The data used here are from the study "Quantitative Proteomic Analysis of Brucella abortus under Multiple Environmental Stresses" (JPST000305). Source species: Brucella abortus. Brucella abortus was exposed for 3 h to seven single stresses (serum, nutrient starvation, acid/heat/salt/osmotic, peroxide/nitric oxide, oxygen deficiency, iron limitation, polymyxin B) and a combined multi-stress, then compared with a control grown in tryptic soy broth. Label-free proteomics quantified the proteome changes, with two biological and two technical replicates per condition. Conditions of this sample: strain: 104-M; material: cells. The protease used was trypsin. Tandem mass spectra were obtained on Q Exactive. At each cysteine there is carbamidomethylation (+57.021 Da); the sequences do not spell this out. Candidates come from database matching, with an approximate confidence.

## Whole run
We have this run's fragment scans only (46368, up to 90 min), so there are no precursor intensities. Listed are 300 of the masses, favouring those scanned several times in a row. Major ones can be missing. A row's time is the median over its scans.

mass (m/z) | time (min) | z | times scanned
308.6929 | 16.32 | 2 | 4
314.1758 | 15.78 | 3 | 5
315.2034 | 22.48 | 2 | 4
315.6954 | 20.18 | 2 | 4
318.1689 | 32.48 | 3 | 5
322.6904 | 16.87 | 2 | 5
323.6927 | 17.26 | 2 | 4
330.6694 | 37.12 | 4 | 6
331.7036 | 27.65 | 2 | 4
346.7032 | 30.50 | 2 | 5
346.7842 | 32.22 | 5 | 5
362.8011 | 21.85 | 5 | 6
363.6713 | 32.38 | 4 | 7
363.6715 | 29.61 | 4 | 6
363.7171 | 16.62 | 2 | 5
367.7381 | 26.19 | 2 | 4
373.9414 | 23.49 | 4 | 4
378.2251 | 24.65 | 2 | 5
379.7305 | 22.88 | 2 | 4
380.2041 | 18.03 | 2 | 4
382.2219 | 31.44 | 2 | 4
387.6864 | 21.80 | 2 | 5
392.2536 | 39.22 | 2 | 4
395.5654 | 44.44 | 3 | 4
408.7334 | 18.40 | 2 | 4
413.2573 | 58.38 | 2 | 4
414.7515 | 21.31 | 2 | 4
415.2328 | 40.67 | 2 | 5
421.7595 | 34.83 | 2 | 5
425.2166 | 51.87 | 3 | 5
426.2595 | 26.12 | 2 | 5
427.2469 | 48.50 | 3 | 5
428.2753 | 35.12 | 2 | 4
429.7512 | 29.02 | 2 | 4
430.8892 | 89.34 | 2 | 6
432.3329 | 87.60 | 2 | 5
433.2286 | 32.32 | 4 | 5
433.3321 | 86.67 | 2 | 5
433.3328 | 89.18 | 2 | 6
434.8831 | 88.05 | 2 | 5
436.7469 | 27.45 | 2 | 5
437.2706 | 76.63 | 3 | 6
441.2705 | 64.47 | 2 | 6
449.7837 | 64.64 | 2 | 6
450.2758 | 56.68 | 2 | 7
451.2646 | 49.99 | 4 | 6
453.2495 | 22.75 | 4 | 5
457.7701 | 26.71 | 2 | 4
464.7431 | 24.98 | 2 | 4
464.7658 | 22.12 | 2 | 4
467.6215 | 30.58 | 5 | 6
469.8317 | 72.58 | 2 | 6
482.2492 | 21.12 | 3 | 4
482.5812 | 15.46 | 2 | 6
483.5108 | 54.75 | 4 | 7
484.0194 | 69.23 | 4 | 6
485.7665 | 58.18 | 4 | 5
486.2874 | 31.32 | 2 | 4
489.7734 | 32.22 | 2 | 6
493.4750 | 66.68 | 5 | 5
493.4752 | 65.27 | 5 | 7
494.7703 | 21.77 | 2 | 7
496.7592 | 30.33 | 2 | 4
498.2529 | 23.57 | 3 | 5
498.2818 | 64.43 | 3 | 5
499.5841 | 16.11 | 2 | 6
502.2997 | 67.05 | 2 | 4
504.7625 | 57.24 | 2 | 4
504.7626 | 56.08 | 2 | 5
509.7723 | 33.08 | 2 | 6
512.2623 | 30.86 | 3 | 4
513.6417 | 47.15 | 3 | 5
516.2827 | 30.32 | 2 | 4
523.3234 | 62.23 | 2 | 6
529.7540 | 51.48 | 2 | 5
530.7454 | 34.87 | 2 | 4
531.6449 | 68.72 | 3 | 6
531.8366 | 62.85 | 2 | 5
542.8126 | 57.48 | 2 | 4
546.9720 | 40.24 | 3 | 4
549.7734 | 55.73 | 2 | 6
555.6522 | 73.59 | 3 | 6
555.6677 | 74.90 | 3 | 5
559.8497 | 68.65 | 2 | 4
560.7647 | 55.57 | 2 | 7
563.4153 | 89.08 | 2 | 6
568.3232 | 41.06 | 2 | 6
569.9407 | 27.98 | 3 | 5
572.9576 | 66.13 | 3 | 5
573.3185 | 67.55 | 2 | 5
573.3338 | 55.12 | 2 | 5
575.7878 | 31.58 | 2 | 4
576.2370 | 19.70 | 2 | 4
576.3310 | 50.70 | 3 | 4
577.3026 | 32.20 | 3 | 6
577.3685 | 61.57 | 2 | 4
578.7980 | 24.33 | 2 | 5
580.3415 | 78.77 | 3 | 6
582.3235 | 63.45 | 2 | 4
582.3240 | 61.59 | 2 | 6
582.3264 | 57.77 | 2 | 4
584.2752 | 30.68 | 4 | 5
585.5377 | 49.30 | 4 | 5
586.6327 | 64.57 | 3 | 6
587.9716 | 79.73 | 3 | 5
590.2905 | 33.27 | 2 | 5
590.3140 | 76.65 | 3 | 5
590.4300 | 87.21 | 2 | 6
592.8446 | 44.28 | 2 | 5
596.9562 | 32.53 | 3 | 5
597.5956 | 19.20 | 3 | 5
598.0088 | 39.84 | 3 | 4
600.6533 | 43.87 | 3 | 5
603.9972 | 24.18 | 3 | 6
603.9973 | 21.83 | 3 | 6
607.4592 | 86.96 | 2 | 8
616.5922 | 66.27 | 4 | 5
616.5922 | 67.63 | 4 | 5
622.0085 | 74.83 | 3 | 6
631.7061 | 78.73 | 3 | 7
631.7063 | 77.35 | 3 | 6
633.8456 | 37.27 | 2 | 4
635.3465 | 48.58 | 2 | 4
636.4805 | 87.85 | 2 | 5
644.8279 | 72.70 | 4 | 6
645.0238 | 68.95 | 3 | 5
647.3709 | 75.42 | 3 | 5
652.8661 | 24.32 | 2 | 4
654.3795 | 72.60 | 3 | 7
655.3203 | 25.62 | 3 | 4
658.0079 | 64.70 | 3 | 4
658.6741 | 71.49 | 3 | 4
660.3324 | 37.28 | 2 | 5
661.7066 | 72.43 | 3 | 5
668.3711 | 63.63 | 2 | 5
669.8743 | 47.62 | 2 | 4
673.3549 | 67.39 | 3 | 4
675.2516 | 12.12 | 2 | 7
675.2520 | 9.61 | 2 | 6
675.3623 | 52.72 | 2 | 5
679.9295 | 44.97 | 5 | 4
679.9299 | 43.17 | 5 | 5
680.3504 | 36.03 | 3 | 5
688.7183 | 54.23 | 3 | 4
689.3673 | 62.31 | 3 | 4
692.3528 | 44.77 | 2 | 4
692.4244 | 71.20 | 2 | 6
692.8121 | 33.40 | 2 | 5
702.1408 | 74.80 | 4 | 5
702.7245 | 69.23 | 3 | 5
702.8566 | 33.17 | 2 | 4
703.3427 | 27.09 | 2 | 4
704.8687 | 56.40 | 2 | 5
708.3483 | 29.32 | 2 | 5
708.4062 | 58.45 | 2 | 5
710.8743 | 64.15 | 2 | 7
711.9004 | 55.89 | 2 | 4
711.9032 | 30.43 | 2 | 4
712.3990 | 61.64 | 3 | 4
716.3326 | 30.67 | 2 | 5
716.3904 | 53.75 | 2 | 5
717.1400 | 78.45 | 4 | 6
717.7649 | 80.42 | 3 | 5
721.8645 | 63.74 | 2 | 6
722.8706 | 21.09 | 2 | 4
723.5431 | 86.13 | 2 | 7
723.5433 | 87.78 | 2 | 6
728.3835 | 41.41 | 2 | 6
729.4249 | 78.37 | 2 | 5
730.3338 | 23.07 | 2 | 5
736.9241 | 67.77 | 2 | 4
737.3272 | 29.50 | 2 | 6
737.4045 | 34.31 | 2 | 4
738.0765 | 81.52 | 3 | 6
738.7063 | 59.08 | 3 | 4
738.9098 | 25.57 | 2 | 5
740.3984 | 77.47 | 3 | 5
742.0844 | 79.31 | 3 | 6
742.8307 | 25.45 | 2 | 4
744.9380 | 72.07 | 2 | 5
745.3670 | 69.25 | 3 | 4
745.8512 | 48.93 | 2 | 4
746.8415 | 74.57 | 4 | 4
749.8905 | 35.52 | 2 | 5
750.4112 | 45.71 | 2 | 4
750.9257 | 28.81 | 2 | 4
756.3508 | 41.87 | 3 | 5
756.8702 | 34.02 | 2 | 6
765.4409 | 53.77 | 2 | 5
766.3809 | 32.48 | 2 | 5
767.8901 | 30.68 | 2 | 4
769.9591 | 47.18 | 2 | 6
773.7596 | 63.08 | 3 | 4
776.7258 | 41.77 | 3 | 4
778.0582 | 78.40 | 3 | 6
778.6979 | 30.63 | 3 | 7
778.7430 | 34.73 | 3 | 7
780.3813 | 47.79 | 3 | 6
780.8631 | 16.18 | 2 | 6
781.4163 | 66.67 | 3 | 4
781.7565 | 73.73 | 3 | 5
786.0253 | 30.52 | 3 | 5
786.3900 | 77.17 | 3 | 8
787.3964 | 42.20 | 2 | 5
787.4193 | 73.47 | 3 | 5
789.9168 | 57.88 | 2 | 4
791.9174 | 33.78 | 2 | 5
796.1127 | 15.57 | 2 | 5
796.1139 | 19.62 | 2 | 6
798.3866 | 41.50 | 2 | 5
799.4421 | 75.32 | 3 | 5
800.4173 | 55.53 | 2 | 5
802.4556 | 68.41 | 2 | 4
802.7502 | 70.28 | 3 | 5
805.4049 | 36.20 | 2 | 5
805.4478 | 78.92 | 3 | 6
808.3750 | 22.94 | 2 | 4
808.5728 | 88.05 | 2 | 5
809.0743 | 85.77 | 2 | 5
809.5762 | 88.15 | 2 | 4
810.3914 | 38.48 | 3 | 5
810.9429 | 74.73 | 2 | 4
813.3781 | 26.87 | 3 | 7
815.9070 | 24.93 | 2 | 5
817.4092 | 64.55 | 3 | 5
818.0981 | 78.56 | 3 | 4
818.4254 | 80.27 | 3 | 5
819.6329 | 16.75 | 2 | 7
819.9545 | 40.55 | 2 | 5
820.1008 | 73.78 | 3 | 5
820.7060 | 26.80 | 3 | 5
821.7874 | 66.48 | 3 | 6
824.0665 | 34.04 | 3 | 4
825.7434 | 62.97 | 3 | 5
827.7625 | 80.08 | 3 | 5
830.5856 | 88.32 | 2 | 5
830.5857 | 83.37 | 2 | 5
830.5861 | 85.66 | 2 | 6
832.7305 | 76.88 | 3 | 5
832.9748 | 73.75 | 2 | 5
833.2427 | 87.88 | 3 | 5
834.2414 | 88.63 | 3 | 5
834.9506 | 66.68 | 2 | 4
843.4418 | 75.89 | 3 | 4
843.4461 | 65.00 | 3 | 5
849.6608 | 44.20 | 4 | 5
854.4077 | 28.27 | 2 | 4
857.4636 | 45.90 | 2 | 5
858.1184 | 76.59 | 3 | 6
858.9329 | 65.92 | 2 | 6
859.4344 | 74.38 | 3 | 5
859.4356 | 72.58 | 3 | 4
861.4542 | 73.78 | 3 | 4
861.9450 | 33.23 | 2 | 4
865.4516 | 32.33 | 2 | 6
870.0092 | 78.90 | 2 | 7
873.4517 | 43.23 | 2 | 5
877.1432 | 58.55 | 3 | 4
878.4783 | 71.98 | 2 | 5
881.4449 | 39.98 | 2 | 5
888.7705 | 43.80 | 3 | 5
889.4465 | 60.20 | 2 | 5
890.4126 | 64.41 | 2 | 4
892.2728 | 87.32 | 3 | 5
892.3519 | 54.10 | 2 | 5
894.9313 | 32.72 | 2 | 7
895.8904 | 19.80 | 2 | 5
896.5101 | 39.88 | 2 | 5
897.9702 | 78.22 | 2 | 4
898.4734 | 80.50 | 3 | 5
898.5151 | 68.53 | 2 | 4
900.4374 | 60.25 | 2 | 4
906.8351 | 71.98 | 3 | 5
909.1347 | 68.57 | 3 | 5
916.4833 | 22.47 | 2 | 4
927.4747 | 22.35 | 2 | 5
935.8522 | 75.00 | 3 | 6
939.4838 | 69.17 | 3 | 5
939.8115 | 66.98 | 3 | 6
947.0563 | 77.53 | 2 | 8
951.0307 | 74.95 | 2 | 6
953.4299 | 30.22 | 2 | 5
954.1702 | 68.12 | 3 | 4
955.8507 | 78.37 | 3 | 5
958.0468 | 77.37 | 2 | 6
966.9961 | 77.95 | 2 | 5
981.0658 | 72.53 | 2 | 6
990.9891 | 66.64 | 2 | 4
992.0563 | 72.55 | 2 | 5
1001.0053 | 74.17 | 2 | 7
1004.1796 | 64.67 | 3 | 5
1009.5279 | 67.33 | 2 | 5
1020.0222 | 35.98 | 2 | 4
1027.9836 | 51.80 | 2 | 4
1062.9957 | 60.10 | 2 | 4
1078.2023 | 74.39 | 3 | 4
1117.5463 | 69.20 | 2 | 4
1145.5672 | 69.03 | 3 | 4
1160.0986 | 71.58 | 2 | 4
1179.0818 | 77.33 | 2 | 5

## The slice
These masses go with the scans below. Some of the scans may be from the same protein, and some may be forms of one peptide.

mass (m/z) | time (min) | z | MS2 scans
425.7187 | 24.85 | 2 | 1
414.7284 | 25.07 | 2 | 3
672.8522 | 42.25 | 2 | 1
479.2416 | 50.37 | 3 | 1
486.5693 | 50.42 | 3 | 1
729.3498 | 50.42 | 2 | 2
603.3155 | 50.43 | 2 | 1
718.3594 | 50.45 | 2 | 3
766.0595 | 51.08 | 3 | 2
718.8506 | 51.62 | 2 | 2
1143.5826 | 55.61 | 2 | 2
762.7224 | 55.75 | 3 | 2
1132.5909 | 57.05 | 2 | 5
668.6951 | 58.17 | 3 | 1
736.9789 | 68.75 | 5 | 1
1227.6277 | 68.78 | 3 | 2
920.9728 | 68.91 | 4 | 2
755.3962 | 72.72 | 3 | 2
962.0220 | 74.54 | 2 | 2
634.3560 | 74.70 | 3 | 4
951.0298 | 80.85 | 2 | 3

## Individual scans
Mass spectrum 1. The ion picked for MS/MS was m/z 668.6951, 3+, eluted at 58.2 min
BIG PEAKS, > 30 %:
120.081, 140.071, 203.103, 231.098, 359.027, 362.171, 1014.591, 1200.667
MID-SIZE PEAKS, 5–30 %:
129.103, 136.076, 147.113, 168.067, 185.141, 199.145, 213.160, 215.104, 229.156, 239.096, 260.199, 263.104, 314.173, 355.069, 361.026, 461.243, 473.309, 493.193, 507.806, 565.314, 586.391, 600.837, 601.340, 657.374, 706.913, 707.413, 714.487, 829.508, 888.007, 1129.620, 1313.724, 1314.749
Rank 1: TEFDVVLADGGAN(+0.98)KINVIK, probability 0.99
Peak annotations: 120.081 (Imm-F); 129.103 (y1-H2O); 147.113 (y1); 199.145 (VV internal); 203.103 (a2); 213.160 (VL internal); 215.104 (DV internal); 231.098 (b2); 260.199 (y2); 263.104 (FD internal); 314.173 (DVV internal); 362.171 (FDV internal); 461.243 (FDVV internal); 473.309 (y4); 493.193 (b4); 507.806 (y10++); 565.314 (y11++); 586.391 (y5); 600.837 (y12++); 601.340 (y12++ M+1); 657.374 (y13++); 706.913 (y14++); 707.413 (y14++ M+1); 714.487 (y6); 829.508 (y7); 1014.591 (y10); 1129.620 (y11); 1200.667 (y12); 1313.724 (y13)

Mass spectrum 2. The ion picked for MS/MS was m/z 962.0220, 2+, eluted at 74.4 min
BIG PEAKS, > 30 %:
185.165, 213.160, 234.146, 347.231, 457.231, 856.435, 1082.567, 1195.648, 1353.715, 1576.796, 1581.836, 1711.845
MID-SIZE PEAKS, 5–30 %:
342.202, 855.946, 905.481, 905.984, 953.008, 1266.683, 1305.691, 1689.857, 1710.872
Rank 1: IVEDLSALTVLEAAELSK plus a sodium ion in place of a proton (+21.982 Da), site not determined, probability 0.90
Peak annotations: 185.165 (a2); 213.160 (b2); 234.146 (y2); 342.202 (b3); 347.231 (y3); 457.231 (b4); 855.946 (y16++); 905.481 (y17++); 905.984 (y17++ M+1); 953.008 (precursor-H2O++); 1082.567 (y10); 1195.648 (y11); 1266.683 (y12); 1305.691 (b12); 1353.715 (y13); 1576.796 (b15); 1581.836 (y15); 1710.872 (y16)

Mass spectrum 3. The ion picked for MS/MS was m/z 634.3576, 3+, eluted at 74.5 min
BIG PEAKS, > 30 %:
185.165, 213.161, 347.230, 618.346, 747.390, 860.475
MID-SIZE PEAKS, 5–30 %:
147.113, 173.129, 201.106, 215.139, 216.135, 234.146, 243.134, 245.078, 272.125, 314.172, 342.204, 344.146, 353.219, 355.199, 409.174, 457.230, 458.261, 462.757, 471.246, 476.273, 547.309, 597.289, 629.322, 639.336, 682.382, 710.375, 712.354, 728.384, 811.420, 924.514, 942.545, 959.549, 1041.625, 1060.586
Compared with scan 2, the neutral mass is about 21.98 Da lighter. Recurring here: scan 2's b2, b3, b4, y2 and y3. Moved by the same mass: that scan's y10 to 1060.586.
Rank 1: IVEDLSALTVLEAAELSK, probability 0.99
Peak annotations: 147.113 (y1); 185.165 (a2); 213.161 (b2); 215.139 (LT internal); 216.135 (y2-H2O); 234.146 (y2); 243.134 (LE internal); 245.078 (ED internal); 272.125 (EAA internal); 314.172 (LEA internal); 342.204 (b3); 344.146 (VED internal); 347.230 (y3); 457.230 (b4); 458.261 (y4-H2O); 476.273 (y4); 547.309 (y5); 618.346 (y6); 639.336 (b6-H2O); 710.375 (b7-H2O); 728.384 (b7); 747.390 (y7); 860.475 (y8); 924.514 (b9-H2O); 959.549 (y9); 1060.586 (y10)

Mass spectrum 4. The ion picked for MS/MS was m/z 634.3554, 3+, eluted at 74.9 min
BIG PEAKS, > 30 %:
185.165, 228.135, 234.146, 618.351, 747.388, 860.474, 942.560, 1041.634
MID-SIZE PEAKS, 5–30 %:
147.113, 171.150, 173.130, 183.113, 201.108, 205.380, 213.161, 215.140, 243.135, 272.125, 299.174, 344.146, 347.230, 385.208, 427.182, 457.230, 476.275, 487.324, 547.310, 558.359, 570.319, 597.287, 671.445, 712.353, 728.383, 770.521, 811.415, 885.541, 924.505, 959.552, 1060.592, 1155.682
The same precursor as scan 3 and at about the same time. Shared peaks include that scan's y3, y4, y5, y6, y7, y8, y9 and y10.
Rank 1: IVEDLSALTVLEAAELSK, probability 0.99
Peak annotations: 147.113 (y1); 185.165 (a2); 213.161 (b2); 215.140 (LT internal); 234.146 (y2); 243.135 (LE internal); 272.125 (EAA internal); 344.146 (VED internal); 347.230 (y3); 385.208 (LEAA internal); 457.230 (b4); 476.275 (y4); 547.310 (y5); 570.319 (b5); 618.351 (y6); 728.383 (b7); 747.388 (y7); 860.474 (y8); 924.505 (b9-H2O); 959.552 (y9); 1060.592 (y10); 1155.682 (y11-H2O)
Probably mixed in: GAVVGDVLANLLK [z=2] - 228.135 (b3); 487.324 (y4); 558.359 (y5); 671.445 (y6); 770.521 (y7); 885.541 (y8); 942.560 (y9); 1041.634 (y10)

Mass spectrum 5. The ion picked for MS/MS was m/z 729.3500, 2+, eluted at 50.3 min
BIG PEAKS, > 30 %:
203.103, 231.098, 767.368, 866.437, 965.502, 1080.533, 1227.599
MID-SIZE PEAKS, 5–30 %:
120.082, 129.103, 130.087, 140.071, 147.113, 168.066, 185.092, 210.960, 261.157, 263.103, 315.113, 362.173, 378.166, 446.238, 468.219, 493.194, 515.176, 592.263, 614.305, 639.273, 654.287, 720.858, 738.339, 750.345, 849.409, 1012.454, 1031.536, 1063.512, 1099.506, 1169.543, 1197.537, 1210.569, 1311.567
Relative to scan 1, this peptide measures about 546.38 Da lighter. Recurring here: scan 1's b2, b4 and y1. Shifted by that mass: that scan's y12 to 654.287 (y7 here).
Rank 1: TEFDVVLADGGANK, carrying a sodium ion in place of a proton (+21.982 Da) at an undetermined site, probability 0.90
Peak annotations: 120.082 (Imm-F); 129.103 (y1-H2O); 130.087 (y1-NH3); 147.113 (y1); 203.103 (a2); 231.098 (b2); 261.157 (y2); 263.103 (FD internal); 362.173 (FDV internal); 378.166 (b3); 446.238 (y5); 493.194 (b4); 592.263 (b5); 614.305 (y12++); 654.287 (y7); 750.345 (y8-NH3); 767.368 (y8); 849.409 (y9-NH3); 866.437 (y9); 965.502 (y10); 1012.454 (b9); 1063.512 (y11-NH3); 1080.533 (y11); 1169.543 (a12); 1197.537 (b12); 1210.569 (y12-NH3); 1227.599 (y12)

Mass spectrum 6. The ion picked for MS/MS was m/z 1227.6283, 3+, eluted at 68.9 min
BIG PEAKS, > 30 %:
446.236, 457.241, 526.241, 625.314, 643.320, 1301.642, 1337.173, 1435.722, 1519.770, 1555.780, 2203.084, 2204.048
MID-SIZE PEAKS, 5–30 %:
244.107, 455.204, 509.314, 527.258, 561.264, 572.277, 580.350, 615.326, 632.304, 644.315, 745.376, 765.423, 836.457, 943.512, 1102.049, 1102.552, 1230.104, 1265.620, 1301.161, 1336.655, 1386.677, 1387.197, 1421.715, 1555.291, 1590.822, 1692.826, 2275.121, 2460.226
Rank 1: WGVSAAAPVAVAAAGGAAPAAAAEEKTEFDVVLADGGANK, probability 0.90
Peak annotations: 244.107 (b2); 446.236 (y5); 561.264 (y6); 572.277 (b6); 615.326 (a7); 625.314 (b7-H2O); 632.304 (y7); 643.320 (b7); 745.376 (y8); 943.512 (y10); 1102.049 (y22++); 1102.552 (y22++ M+1); 1230.104 (y26++); 1265.620 (y27++); 1301.161 (y28++); 1336.655 (y29++); 1421.715 (y31++); 1435.722 (y14); 1519.770 (y33++); 1555.291 (y34++); 1590.822 (y35++); 1692.826 (y16); 2203.084 (y22)

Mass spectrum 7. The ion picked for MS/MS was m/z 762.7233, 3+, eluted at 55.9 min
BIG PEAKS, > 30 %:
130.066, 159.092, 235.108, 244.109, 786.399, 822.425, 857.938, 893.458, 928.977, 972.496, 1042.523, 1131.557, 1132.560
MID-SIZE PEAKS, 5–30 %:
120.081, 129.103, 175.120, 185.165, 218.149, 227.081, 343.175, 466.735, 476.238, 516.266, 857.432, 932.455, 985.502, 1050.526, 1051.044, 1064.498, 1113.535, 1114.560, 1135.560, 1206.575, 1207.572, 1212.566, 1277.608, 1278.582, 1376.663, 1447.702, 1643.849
Rank 1: unidentified

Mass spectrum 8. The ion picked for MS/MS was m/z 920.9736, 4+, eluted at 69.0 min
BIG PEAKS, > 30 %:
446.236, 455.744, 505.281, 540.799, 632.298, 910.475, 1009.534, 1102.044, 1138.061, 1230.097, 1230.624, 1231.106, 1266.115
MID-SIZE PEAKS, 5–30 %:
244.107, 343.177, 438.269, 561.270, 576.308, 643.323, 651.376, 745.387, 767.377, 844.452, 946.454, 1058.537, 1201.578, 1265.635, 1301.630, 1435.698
The same neutral mass as scan 6, at another charge and at about the same time. Shared peaks include scan 6's y5, y6, y7, y8, y14, y22++, y26++ and y27++.
Rank 1: WGVSAAAPVAVAAAGGAAPAAAAEEKTEFDVVLADGGANK, probability 0.90
Peak annotations: 244.107 (b2); 343.177 (b3); 438.269 (PVAVA internal); 446.236 (y5); 561.270 (y6); 632.298 (y7); 643.323 (b7); 745.387 (y8); 844.452 (y9); 910.475 (b10); 1009.534 (b11); 1058.537 (y11); 1102.044 (y22++); 1201.578 (y25++); 1230.097 (y26++); 1265.635 (y27++); 1435.698 (y14)

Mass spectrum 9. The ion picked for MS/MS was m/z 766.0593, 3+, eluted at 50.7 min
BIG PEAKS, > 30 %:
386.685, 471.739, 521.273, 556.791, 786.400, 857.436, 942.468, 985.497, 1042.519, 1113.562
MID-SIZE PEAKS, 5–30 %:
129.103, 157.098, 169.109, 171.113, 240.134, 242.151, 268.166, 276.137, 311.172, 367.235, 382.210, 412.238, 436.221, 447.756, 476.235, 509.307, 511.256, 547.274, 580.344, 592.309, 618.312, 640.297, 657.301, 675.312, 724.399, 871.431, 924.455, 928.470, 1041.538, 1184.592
Rank 1: W(+31.99)GVSAAAPVAVAAAGGAAPAAAAEEK, probability 0.80
Peak annotations: 129.103 (y1-H2O); 157.098 (GV internal); 171.113 (VA internal); 240.134 (AAP internal); 242.151 (AVA internal); 268.166 (APV internal); 311.172 (AAAP internal); 367.235 (PVAV internal); 382.210 (PAAAA internal); 476.235 (y4); 509.307 (PVAVAA internal); 511.256 (PAAAAE internal); 547.274 (y5); 618.312 (y6); 657.301 (b7-H2O); 675.312 (b7); 786.400 (y8); 857.436 (y9); 871.431 (b9); 924.455 (b10-H2O); 928.470 (y10); 942.468 (b10); 985.497 (y11); 1041.538 (b11); 1042.519 (y12); 1113.562 (y13); 1184.592 (y14)

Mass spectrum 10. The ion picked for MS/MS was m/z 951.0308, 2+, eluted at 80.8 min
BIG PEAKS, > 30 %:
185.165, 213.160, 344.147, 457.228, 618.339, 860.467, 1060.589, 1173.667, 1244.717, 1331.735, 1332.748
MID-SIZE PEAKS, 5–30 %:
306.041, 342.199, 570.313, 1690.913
The same neutral mass as scan 4, in a different charge state, but 6 min later. The peaks in common include that scan's b2, b4, b5, y6, y8 and y10.
Rank 1: IVEDLSALTVLEAAELSK, probability 0.99
Peak annotations: 185.165 (a2); 213.160 (b2); 342.199 (b3); 344.147 (VED internal); 457.228 (b4); 570.313 (b5); 618.339 (y6); 860.467 (y8); 1060.589 (y10); 1173.667 (y11); 1244.717 (y12); 1331.735 (y13)

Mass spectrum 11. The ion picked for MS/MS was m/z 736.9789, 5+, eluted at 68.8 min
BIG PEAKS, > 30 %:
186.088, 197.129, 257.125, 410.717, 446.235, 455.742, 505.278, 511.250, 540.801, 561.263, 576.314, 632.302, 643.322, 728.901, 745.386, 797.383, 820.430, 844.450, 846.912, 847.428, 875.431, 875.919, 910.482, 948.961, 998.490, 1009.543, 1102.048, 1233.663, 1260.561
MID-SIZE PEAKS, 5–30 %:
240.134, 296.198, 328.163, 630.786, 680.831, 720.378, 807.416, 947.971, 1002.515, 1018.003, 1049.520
Same neutral mass as scan 6, in a different charge state and at about the same time. Recurring here: that scan's b7, y5, y6, y7, y8 and y22++.
Rank 1: WGVSAAAPVAVAAAGGAAPAAAAEEKTEFDVVLADGGANK, probability 0.90
Peak annotations: 186.088 (AGG internal); 240.134 (AAP internal); 257.125 (AAGG internal); 446.235 (y5); 511.250 (PAAAAE internal); 561.263 (y6); 632.302 (y7); 643.322 (b7); 745.386 (y8); 844.450 (y9); 910.482 (b10); 1009.543 (b11); 1018.003 (y20++); 1102.048 (y22++)

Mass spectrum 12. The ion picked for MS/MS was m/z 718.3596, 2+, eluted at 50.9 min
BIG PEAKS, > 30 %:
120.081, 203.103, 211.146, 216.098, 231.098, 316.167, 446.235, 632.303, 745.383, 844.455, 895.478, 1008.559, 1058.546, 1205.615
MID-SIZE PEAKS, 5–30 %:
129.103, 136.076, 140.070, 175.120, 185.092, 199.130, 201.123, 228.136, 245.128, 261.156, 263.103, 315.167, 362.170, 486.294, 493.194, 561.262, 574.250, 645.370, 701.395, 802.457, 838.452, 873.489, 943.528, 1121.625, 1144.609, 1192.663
Against scan 5, this peptide measures about 21.98 Da lighter. Recurring here: scan 5's b2, b4, y2 and y5. Moved by the same mass: scan 5's y7 to 632.303, y8 to 745.383, y9 to 844.455, y10 to 943.528, y11 to 1058.546.
Rank 1: TEFDVVLADGGANK, probability 0.99
Peak annotations: 120.081 (Imm-F); 129.103 (y1-H2O); 203.103 (a2); 231.098 (b2); 261.156 (y2); 263.103 (FD internal); 315.167 (y3-NH3); 362.170 (FDV internal); 446.235 (y5); 493.194 (b4); 561.262 (y6); 574.250 (b5-H2O); 632.303 (y7); 745.383 (y8); 844.455 (y9); 943.528 (y10); 1058.546 (y11); 1205.615 (y12)
Probably mixed in: FPAILGHEGAGIVR [z=2] - 175.120 (y1); 245.128 (b2); 316.167 (b3); 701.395 (y7); 838.452 (y8); 895.478 (y9); 1008.559 (y10)

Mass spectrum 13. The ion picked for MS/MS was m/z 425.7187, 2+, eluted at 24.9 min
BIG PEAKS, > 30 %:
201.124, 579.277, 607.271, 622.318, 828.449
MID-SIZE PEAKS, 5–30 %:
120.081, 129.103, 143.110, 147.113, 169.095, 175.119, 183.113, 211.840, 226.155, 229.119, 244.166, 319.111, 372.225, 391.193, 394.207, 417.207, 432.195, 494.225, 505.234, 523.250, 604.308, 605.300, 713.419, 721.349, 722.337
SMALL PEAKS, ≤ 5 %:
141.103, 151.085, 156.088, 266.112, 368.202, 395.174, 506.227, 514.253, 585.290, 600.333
Rank 1: DLVEGAPK with a sodium ion in place of a proton (+21.982 Da) (unlocalised), probability 0.90
Peak annotations: 129.103 (y1-H2O); 147.113 (y1); 201.124 (a2); 226.155 (y2-H2O); 229.119 (b2); 244.166 (y2); 368.202 (y7++); 372.225 (y4); 417.207 (precursor-NH3++); 506.227 (y5-NH3); 523.250 (y5); 579.277 (a6); 604.308 (y6-H2O); 607.271 (b6); 622.318 (y6)

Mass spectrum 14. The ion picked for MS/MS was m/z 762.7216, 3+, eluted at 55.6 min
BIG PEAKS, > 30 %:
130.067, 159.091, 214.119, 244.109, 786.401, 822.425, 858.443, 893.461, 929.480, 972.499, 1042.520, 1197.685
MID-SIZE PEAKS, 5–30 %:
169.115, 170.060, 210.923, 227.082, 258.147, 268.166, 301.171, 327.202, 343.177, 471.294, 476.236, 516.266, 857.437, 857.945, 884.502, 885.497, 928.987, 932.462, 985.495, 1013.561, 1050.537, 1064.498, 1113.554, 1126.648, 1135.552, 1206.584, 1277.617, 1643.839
Rank 1: no reliable match

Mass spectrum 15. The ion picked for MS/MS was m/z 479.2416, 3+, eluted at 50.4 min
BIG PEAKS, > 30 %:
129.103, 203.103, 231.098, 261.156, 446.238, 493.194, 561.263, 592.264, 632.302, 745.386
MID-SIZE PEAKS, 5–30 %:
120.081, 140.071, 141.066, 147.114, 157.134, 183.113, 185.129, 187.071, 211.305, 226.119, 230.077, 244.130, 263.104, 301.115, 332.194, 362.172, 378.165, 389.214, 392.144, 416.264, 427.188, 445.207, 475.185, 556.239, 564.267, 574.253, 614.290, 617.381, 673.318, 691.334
Same neutral mass as scan 12, in a different charge state. The peaks in common include that scan's b2, b4, y2, y5, y6, y7 and y8.
Rank 1: TEFDVVLADGGANK, probability 0.99
Peak annotations: 120.081 (Imm-F); 129.103 (y1-H2O); 147.114 (y1); 157.134 (LA-CO internal); 185.129 (LA internal); 187.071 (AD internal); 203.103 (a2); 230.077 (DGG internal); 231.098 (b2); 244.130 (y2-NH3); 261.156 (y2); 263.104 (FD internal); 301.115 (ADGG internal); 332.194 (y3); 362.172 (FDV internal); 378.165 (b3); 389.214 (y4); 392.144 (EFD internal); 446.238 (y5); 475.185 (b4-H2O); 493.194 (b4); 561.263 (y6); 564.267 (a5); 574.253 (b5-H2O); 592.264 (b5); 614.290 (y7-H2O); 632.302 (y7); 673.318 (b6-H2O); 691.334 (b6); 745.386 (y8)

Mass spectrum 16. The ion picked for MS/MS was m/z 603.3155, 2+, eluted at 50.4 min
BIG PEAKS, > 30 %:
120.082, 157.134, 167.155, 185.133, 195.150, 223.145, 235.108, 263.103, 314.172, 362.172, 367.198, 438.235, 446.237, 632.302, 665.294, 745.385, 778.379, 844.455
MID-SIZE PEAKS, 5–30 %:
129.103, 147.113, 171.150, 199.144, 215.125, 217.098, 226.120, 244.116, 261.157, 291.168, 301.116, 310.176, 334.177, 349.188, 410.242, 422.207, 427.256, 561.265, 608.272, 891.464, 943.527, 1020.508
Relative to scan 15, the neutral mass is about 230.09 Da lighter. Recurring here: that scan's y1, y2, y5, y6, y7 and y8. Shifted by that mass: that scan's b4 to 263.103 (b2 here), b5 to 362.172 (b3 here).
Rank 1: FDVVLADGGANK, probability 0.99
Peak annotations: 120.082 (Imm-F); 129.103 (y1-H2O); 147.113 (y1); 171.150 (VV-CO internal); 199.144 (VV internal); 235.108 (a2); 261.157 (y2); 263.103 (b2); 301.116 (ADGG internal); 314.172 (DVV internal); 334.177 (a3); 362.172 (b3); 427.256 (DVVL internal); 446.237 (y5); 561.265 (y6); 632.302 (y7); 745.385 (y8); 844.455 (y9); 943.527 (y10)

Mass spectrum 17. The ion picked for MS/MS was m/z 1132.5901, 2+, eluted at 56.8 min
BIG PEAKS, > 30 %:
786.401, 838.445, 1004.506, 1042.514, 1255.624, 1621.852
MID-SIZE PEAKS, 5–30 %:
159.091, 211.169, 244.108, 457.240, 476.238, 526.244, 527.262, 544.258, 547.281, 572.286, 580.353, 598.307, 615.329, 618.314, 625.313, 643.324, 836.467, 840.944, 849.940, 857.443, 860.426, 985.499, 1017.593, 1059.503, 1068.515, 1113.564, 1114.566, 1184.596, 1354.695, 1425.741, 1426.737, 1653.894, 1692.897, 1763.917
Relative to scan 6, this peptide measures about 1416.70 Da lighter. Recurring here: scan 6's b2, b6 and b7. Moved by the same mass: that scan's y22 to 786.401 (y8 here).
Rank 1: WGVSAAAPVAVAAAGGAAPAAAAEEK, probability 0.99
Peak annotations: 159.091 (Imm-W); 244.108 (b2); 476.238 (y4); 547.281 (y5); 572.286 (b6); 615.329 (a7); 618.314 (y6); 625.313 (b7-H2O); 643.324 (b7); 786.401 (y8); 838.445 (y20-NH3++); 857.443 (y9); 985.499 (y11); 1042.514 (y12); 1113.564 (y13); 1114.566 (y13 M+1); 1184.596 (y14); 1255.624 (y15); 1354.695 (y16); 1425.741 (y17); 1426.737 (y17 M+1); 1621.852 (y19); 1692.897 (y20); 1763.917 (y21)

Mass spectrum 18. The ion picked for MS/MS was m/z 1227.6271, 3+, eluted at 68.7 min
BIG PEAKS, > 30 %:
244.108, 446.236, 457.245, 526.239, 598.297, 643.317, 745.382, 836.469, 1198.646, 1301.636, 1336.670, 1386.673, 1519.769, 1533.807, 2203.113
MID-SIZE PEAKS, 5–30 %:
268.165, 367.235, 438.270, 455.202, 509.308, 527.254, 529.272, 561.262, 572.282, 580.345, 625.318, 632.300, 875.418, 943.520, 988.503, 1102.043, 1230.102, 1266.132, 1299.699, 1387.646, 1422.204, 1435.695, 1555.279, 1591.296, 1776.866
The same neutral mass as scan 11, in a different charge state and at about the same time. Recurring here: scan 11's b7, y5, y6, y7, y8 and y22++.
Rank 1: WGVSAAAPVAVAAAGGAAPAAAAEEKTEFDVVLADGGANK, probability 0.90
Peak annotations: 244.108 (b2); 268.165 (APV internal); 367.235 (PVAV internal); 438.270 (PVAVA internal); 446.236 (y5); 509.308 (PVAVAA internal); 561.262 (y6); 572.282 (b6); 632.300 (y7); 643.317 (b7); 745.382 (y8); 943.520 (y10); 1102.043 (y22++); 1230.102 (y26++); 1336.670 (y29++); 1435.695 (y14); 1519.769 (y33++); 1555.279 (y34++)

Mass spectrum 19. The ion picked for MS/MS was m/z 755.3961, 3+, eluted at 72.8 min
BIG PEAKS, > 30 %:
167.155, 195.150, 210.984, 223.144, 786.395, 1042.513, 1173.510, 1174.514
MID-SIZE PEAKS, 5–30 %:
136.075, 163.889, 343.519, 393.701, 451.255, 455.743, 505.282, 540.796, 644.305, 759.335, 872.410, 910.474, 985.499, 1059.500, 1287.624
The same neutral mass as scan 17, at another charge, but 16 min later. Shared peaks include that scan's y8, y11 and y12.
Rank 1: WGVSAAAPVAVAAAGGAAPAAAAEEK, probability 0.60
Peak annotations: 393.701 (y8++); 786.395 (y8); 910.474 (b10); 985.499 (y11); 1042.513 (y12)

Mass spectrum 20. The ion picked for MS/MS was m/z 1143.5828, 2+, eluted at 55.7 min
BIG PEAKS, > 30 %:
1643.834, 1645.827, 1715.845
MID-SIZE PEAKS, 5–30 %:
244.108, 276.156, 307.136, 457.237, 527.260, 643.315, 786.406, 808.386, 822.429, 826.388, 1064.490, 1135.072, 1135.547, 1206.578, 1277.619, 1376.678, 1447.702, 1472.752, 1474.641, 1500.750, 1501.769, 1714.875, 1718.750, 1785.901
Rank 1: WGVSAAAPVAVAAAGGAAPAAAAEEK plus a sodium ion in place of a proton (+21.982 Da), site not determined, probability 0.40
Peak annotations: 244.108 (b2); 276.156 (y2); 643.315 (b7); 808.386 (y8); 822.429 (y19++); 1064.490 (y12); 1135.072 (precursor-NH3++); 1135.547 (y13); 1206.578 (y14); 1277.619 (y15); 1376.678 (y16); 1447.702 (y17); 1643.834 (y19); 1714.875 (y20); 1785.901 (y21)

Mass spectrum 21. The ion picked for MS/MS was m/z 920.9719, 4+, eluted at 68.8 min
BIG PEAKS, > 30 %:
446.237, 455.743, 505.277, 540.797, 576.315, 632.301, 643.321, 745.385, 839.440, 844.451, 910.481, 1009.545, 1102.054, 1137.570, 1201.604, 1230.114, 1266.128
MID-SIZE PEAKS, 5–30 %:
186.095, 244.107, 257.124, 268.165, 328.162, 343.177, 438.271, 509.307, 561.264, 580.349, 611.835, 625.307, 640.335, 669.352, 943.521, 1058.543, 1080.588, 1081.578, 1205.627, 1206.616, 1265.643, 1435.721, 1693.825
Same neutral mass as scan 11, in a different charge state and at about the same time. The peaks in common include scan 11's b10, b11, y5, y6, y7, y8, y9 and y22++.
Rank 1: WGVSAAAPVAVAAAGGAAPAAAAEEKTEFDVVLADGGANK, probability 0.99
Peak annotations: 244.107 (b2); 257.124 (AAGG internal); 268.165 (APV internal); 343.177 (b3); 438.271 (PVAVA internal); 446.237 (y5); 509.307 (PVAVAA internal); 561.264 (y6); 625.307 (b7-H2O); 632.301 (y7); 643.321 (b7); 745.385 (y8); 839.440 (b9); 844.451 (y9); 910.481 (b10); 943.521 (y10); 1009.545 (b11); 1058.543 (y11); 1080.588 (b12); 1102.054 (y22++); 1137.570 (y23++); 1201.604 (y25++); 1205.627 (y12); 1230.114 (y26++); 1265.643 (y27++); 1435.721 (y14)

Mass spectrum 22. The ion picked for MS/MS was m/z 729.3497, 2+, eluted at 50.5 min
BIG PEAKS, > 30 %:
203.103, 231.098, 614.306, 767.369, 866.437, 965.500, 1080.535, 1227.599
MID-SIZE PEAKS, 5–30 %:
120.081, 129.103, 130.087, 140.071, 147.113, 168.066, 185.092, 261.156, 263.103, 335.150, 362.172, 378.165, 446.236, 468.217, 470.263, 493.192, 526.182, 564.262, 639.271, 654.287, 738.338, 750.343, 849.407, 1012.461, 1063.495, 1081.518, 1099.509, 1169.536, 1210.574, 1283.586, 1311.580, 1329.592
Same precursor as scan 5 and at about the same time. Recurring here: that scan's y5, y7, y8, y9, y10, y11, y12 and y12++.
Rank 1: TEFDVVLADGGANK, carrying a sodium ion in place of a proton (+21.982 Da) at an undetermined site, probability 0.90
Peak annotations: 120.081 (Imm-F); 129.103 (y1-H2O); 130.087 (y1-NH3); 147.113 (y1); 203.103 (a2); 231.098 (b2); 261.156 (y2); 263.103 (FD internal); 362.172 (FDV internal); 378.165 (b3); 446.236 (y5); 493.192 (b4); 614.306 (y12++); 654.287 (y7); 750.343 (y8-NH3); 767.369 (y8); 849.407 (y9-NH3); 866.437 (y9); 965.500 (y10); 1012.461 (b9); 1063.495 (y11-NH3); 1080.535 (y11); 1210.574 (y12-NH3); 1227.599 (y12); 1283.586 (a13); 1311.580 (b13)

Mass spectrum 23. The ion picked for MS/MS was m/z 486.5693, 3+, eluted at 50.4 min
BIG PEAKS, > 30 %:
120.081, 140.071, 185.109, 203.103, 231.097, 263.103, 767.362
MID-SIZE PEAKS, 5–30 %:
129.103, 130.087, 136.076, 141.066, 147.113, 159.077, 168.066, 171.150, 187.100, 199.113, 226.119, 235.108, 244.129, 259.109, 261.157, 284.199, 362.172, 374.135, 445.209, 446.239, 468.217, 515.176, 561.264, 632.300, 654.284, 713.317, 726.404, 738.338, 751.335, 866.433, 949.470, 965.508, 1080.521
Same neutral mass as scan 5, in a different charge state and at about the same time. The peaks in common include that scan's y1, y2, y5, y7, y8, y9, y10 and y11.
Rank 1: TEFDVVLADGGANK + a sodium ion in place of a proton (+21.982 Da) (site open), probability 0.90
Peak annotations: 120.081 (Imm-F); 129.103 (y1-H2O); 130.087 (y1-NH3); 147.113 (y1); 203.103 (a2); 231.097 (b2); 235.108 (FD-CO internal); 244.129 (y2-NH3); 261.157 (y2); 263.103 (FD internal); 284.199 (VLA internal); 362.172 (FDV internal); 446.239 (y5); 654.284 (y7); 767.362 (y8); 866.433 (y9); 965.508 (y10); 1080.521 (y11)

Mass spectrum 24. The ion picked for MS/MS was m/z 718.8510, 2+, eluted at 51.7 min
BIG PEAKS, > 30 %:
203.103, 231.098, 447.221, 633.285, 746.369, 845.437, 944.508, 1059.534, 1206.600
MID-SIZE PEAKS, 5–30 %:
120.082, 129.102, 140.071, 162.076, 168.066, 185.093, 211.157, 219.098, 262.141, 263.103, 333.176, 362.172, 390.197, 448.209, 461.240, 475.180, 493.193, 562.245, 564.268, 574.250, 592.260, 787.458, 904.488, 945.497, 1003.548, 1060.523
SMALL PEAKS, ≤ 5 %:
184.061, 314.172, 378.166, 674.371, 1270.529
Against scan 12, the neutral mass is about 0.98 Da heavier. The peaks in common include that scan's b2 and b4. Moved by the same mass: that scan's y2 to 262.141, y5 to 447.221, y6 to 562.245, y7 to 633.285, y8 to 746.369.
Rank 1: TEFDVVLADGGAN(+0.98)K, probability 0.99
Peak annotations: 120.082 (Imm-F); 129.102 (y1-H2O); 203.103 (a2); 231.098 (b2); 262.141 (y2); 263.103 (FD internal); 314.172 (DVV internal); 333.176 (y3); 362.172 (FDV internal); 378.166 (b3); 390.197 (y4); 447.221 (y5); 461.240 (FDVV internal); 475.180 (b4-H2O); 493.193 (b4); 562.245 (y6); 564.268 (a5); 574.250 (b5-H2O); 592.260 (b5); 633.285 (y7); 746.369 (y8); 845.437 (y9); 944.508 (y10); 1059.534 (y11); 1206.600 (y12)

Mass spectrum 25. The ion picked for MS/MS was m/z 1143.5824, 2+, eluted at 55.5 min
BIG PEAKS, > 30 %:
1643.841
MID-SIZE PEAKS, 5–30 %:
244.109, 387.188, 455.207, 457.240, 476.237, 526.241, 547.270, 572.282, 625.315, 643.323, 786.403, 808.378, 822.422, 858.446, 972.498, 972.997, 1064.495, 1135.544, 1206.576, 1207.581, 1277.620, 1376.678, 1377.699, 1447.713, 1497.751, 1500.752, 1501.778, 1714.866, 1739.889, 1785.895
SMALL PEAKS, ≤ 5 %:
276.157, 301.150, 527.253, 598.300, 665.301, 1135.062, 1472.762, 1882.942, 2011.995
Rank 1: none found

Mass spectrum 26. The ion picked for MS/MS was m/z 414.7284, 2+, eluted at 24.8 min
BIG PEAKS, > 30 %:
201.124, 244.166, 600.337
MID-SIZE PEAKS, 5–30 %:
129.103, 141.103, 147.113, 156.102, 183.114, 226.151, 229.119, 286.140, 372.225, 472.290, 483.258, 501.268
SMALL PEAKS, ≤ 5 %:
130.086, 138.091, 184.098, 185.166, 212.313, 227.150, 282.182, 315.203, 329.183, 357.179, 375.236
Against scan 13, this peptide measures about 21.98 Da lighter. The peaks in common include scan 13's b2, y1, y2 and y4. Shifted by that mass: scan 13's y5 to 501.268, y6 to 600.337.
Rank 1: DLVEGAPK, probability 0.99
Peak annotations: 129.103 (y1-H2O); 130.086 (y1-NH3); 147.113 (y1); 201.124 (a2); 229.119 (b2); 244.166 (y2); 286.140 (VEG internal); 315.203 (y3); 357.179 (VEGA internal); 372.225 (y4); 483.258 (y5-H2O); 501.268 (y5); 600.337 (y6)

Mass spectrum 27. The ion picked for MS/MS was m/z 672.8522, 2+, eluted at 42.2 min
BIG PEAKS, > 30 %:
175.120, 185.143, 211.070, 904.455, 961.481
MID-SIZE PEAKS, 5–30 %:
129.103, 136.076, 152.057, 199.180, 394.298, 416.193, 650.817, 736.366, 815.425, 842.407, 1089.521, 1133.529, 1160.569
Rank 1: IAAQGPATEMLSR, probability 0.99
Peak annotations: 175.120 (y1); 736.366 (y6); 904.455 (y8); 961.481 (y9); 1089.521 (y10); 1160.569 (y11)

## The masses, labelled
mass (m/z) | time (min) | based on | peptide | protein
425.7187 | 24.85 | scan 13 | DLVEGAPK, carrying a sodium ion in place of a proton (+21.982 Da) at an undetermined site | rplL
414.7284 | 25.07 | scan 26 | DLVEGAPK | rplL
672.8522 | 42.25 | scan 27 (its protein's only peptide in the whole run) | IAAQGPATEMLSR | thiQ (rests on one peptide)
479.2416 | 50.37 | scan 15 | TEFDVVLADGGANK | rplL
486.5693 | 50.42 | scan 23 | TEFDVVLADGGANK plus a sodium ion in place of a proton (+21.982 Da), site not determined | rplL
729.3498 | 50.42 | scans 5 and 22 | TEFDVVLADGGANK with a sodium ion in place of a proton (+21.982 Da); the site is not settled | rplL
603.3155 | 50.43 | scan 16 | FDVVLADGGANK | rplL
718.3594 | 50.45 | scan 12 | TEFDVVLADGGANK | rplL
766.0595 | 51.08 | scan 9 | W(+31.99)GVSAAAPVAVAAAGGAAPAAAAEEK (uncertain) | rplL, if the peptide is right
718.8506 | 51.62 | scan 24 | TEFDVVLADGGAN(+0.98)K | rplL
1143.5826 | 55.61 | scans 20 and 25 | WGVSAAAPVAVAAAGGAAPAAAAEEK + a sodium ion in place of a proton (+21.982 Da) (site open) (only a guess) | rplL, if the peptide is right
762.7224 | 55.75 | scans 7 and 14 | unknown | -
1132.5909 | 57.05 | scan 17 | WGVSAAAPVAVAAAGGAAPAAAAEEK | rplL
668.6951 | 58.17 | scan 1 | TEFDVVLADGGAN(+0.98)KINVIK | rplL
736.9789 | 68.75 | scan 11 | WGVSAAAPVAVAAAGGAAPAAAAEEKTEFDVVLADGGANK | rplL
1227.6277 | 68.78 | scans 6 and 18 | WGVSAAAPVAVAAAGGAAPAAAAEEKTEFDVVLADGGANK | rplL
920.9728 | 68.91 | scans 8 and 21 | WGVSAAAPVAVAAAGGAAPAAAAEEKTEFDVVLADGGANK | rplL
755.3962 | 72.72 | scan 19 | WGVSAAAPVAVAAAGGAAPAAAAEEK (uncertain) | rplL, if the peptide is right
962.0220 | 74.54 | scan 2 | IVEDLSALTVLEAAELSK with a sodium ion in place of a proton (+21.982 Da); the site is not settled | rplL
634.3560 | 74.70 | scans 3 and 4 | IVEDLSALTVLEAAELSK | rplL
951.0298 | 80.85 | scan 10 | IVEDLSALTVLEAAELSK | rplL

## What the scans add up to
- Scans 1, 2, 3, 4, 5, 6, 8, 10, 11, 12, 13, 15, 16, 17, 18, 21, 22, 23, 24 and 26: 7 peptides of Large ribosomal subunit protein bL12 (rplL, P0A470). These scans cover residues 7-24, 30-74 and 89-96 of its 124 residues. Scans 9, 19 and 20 may belong here too.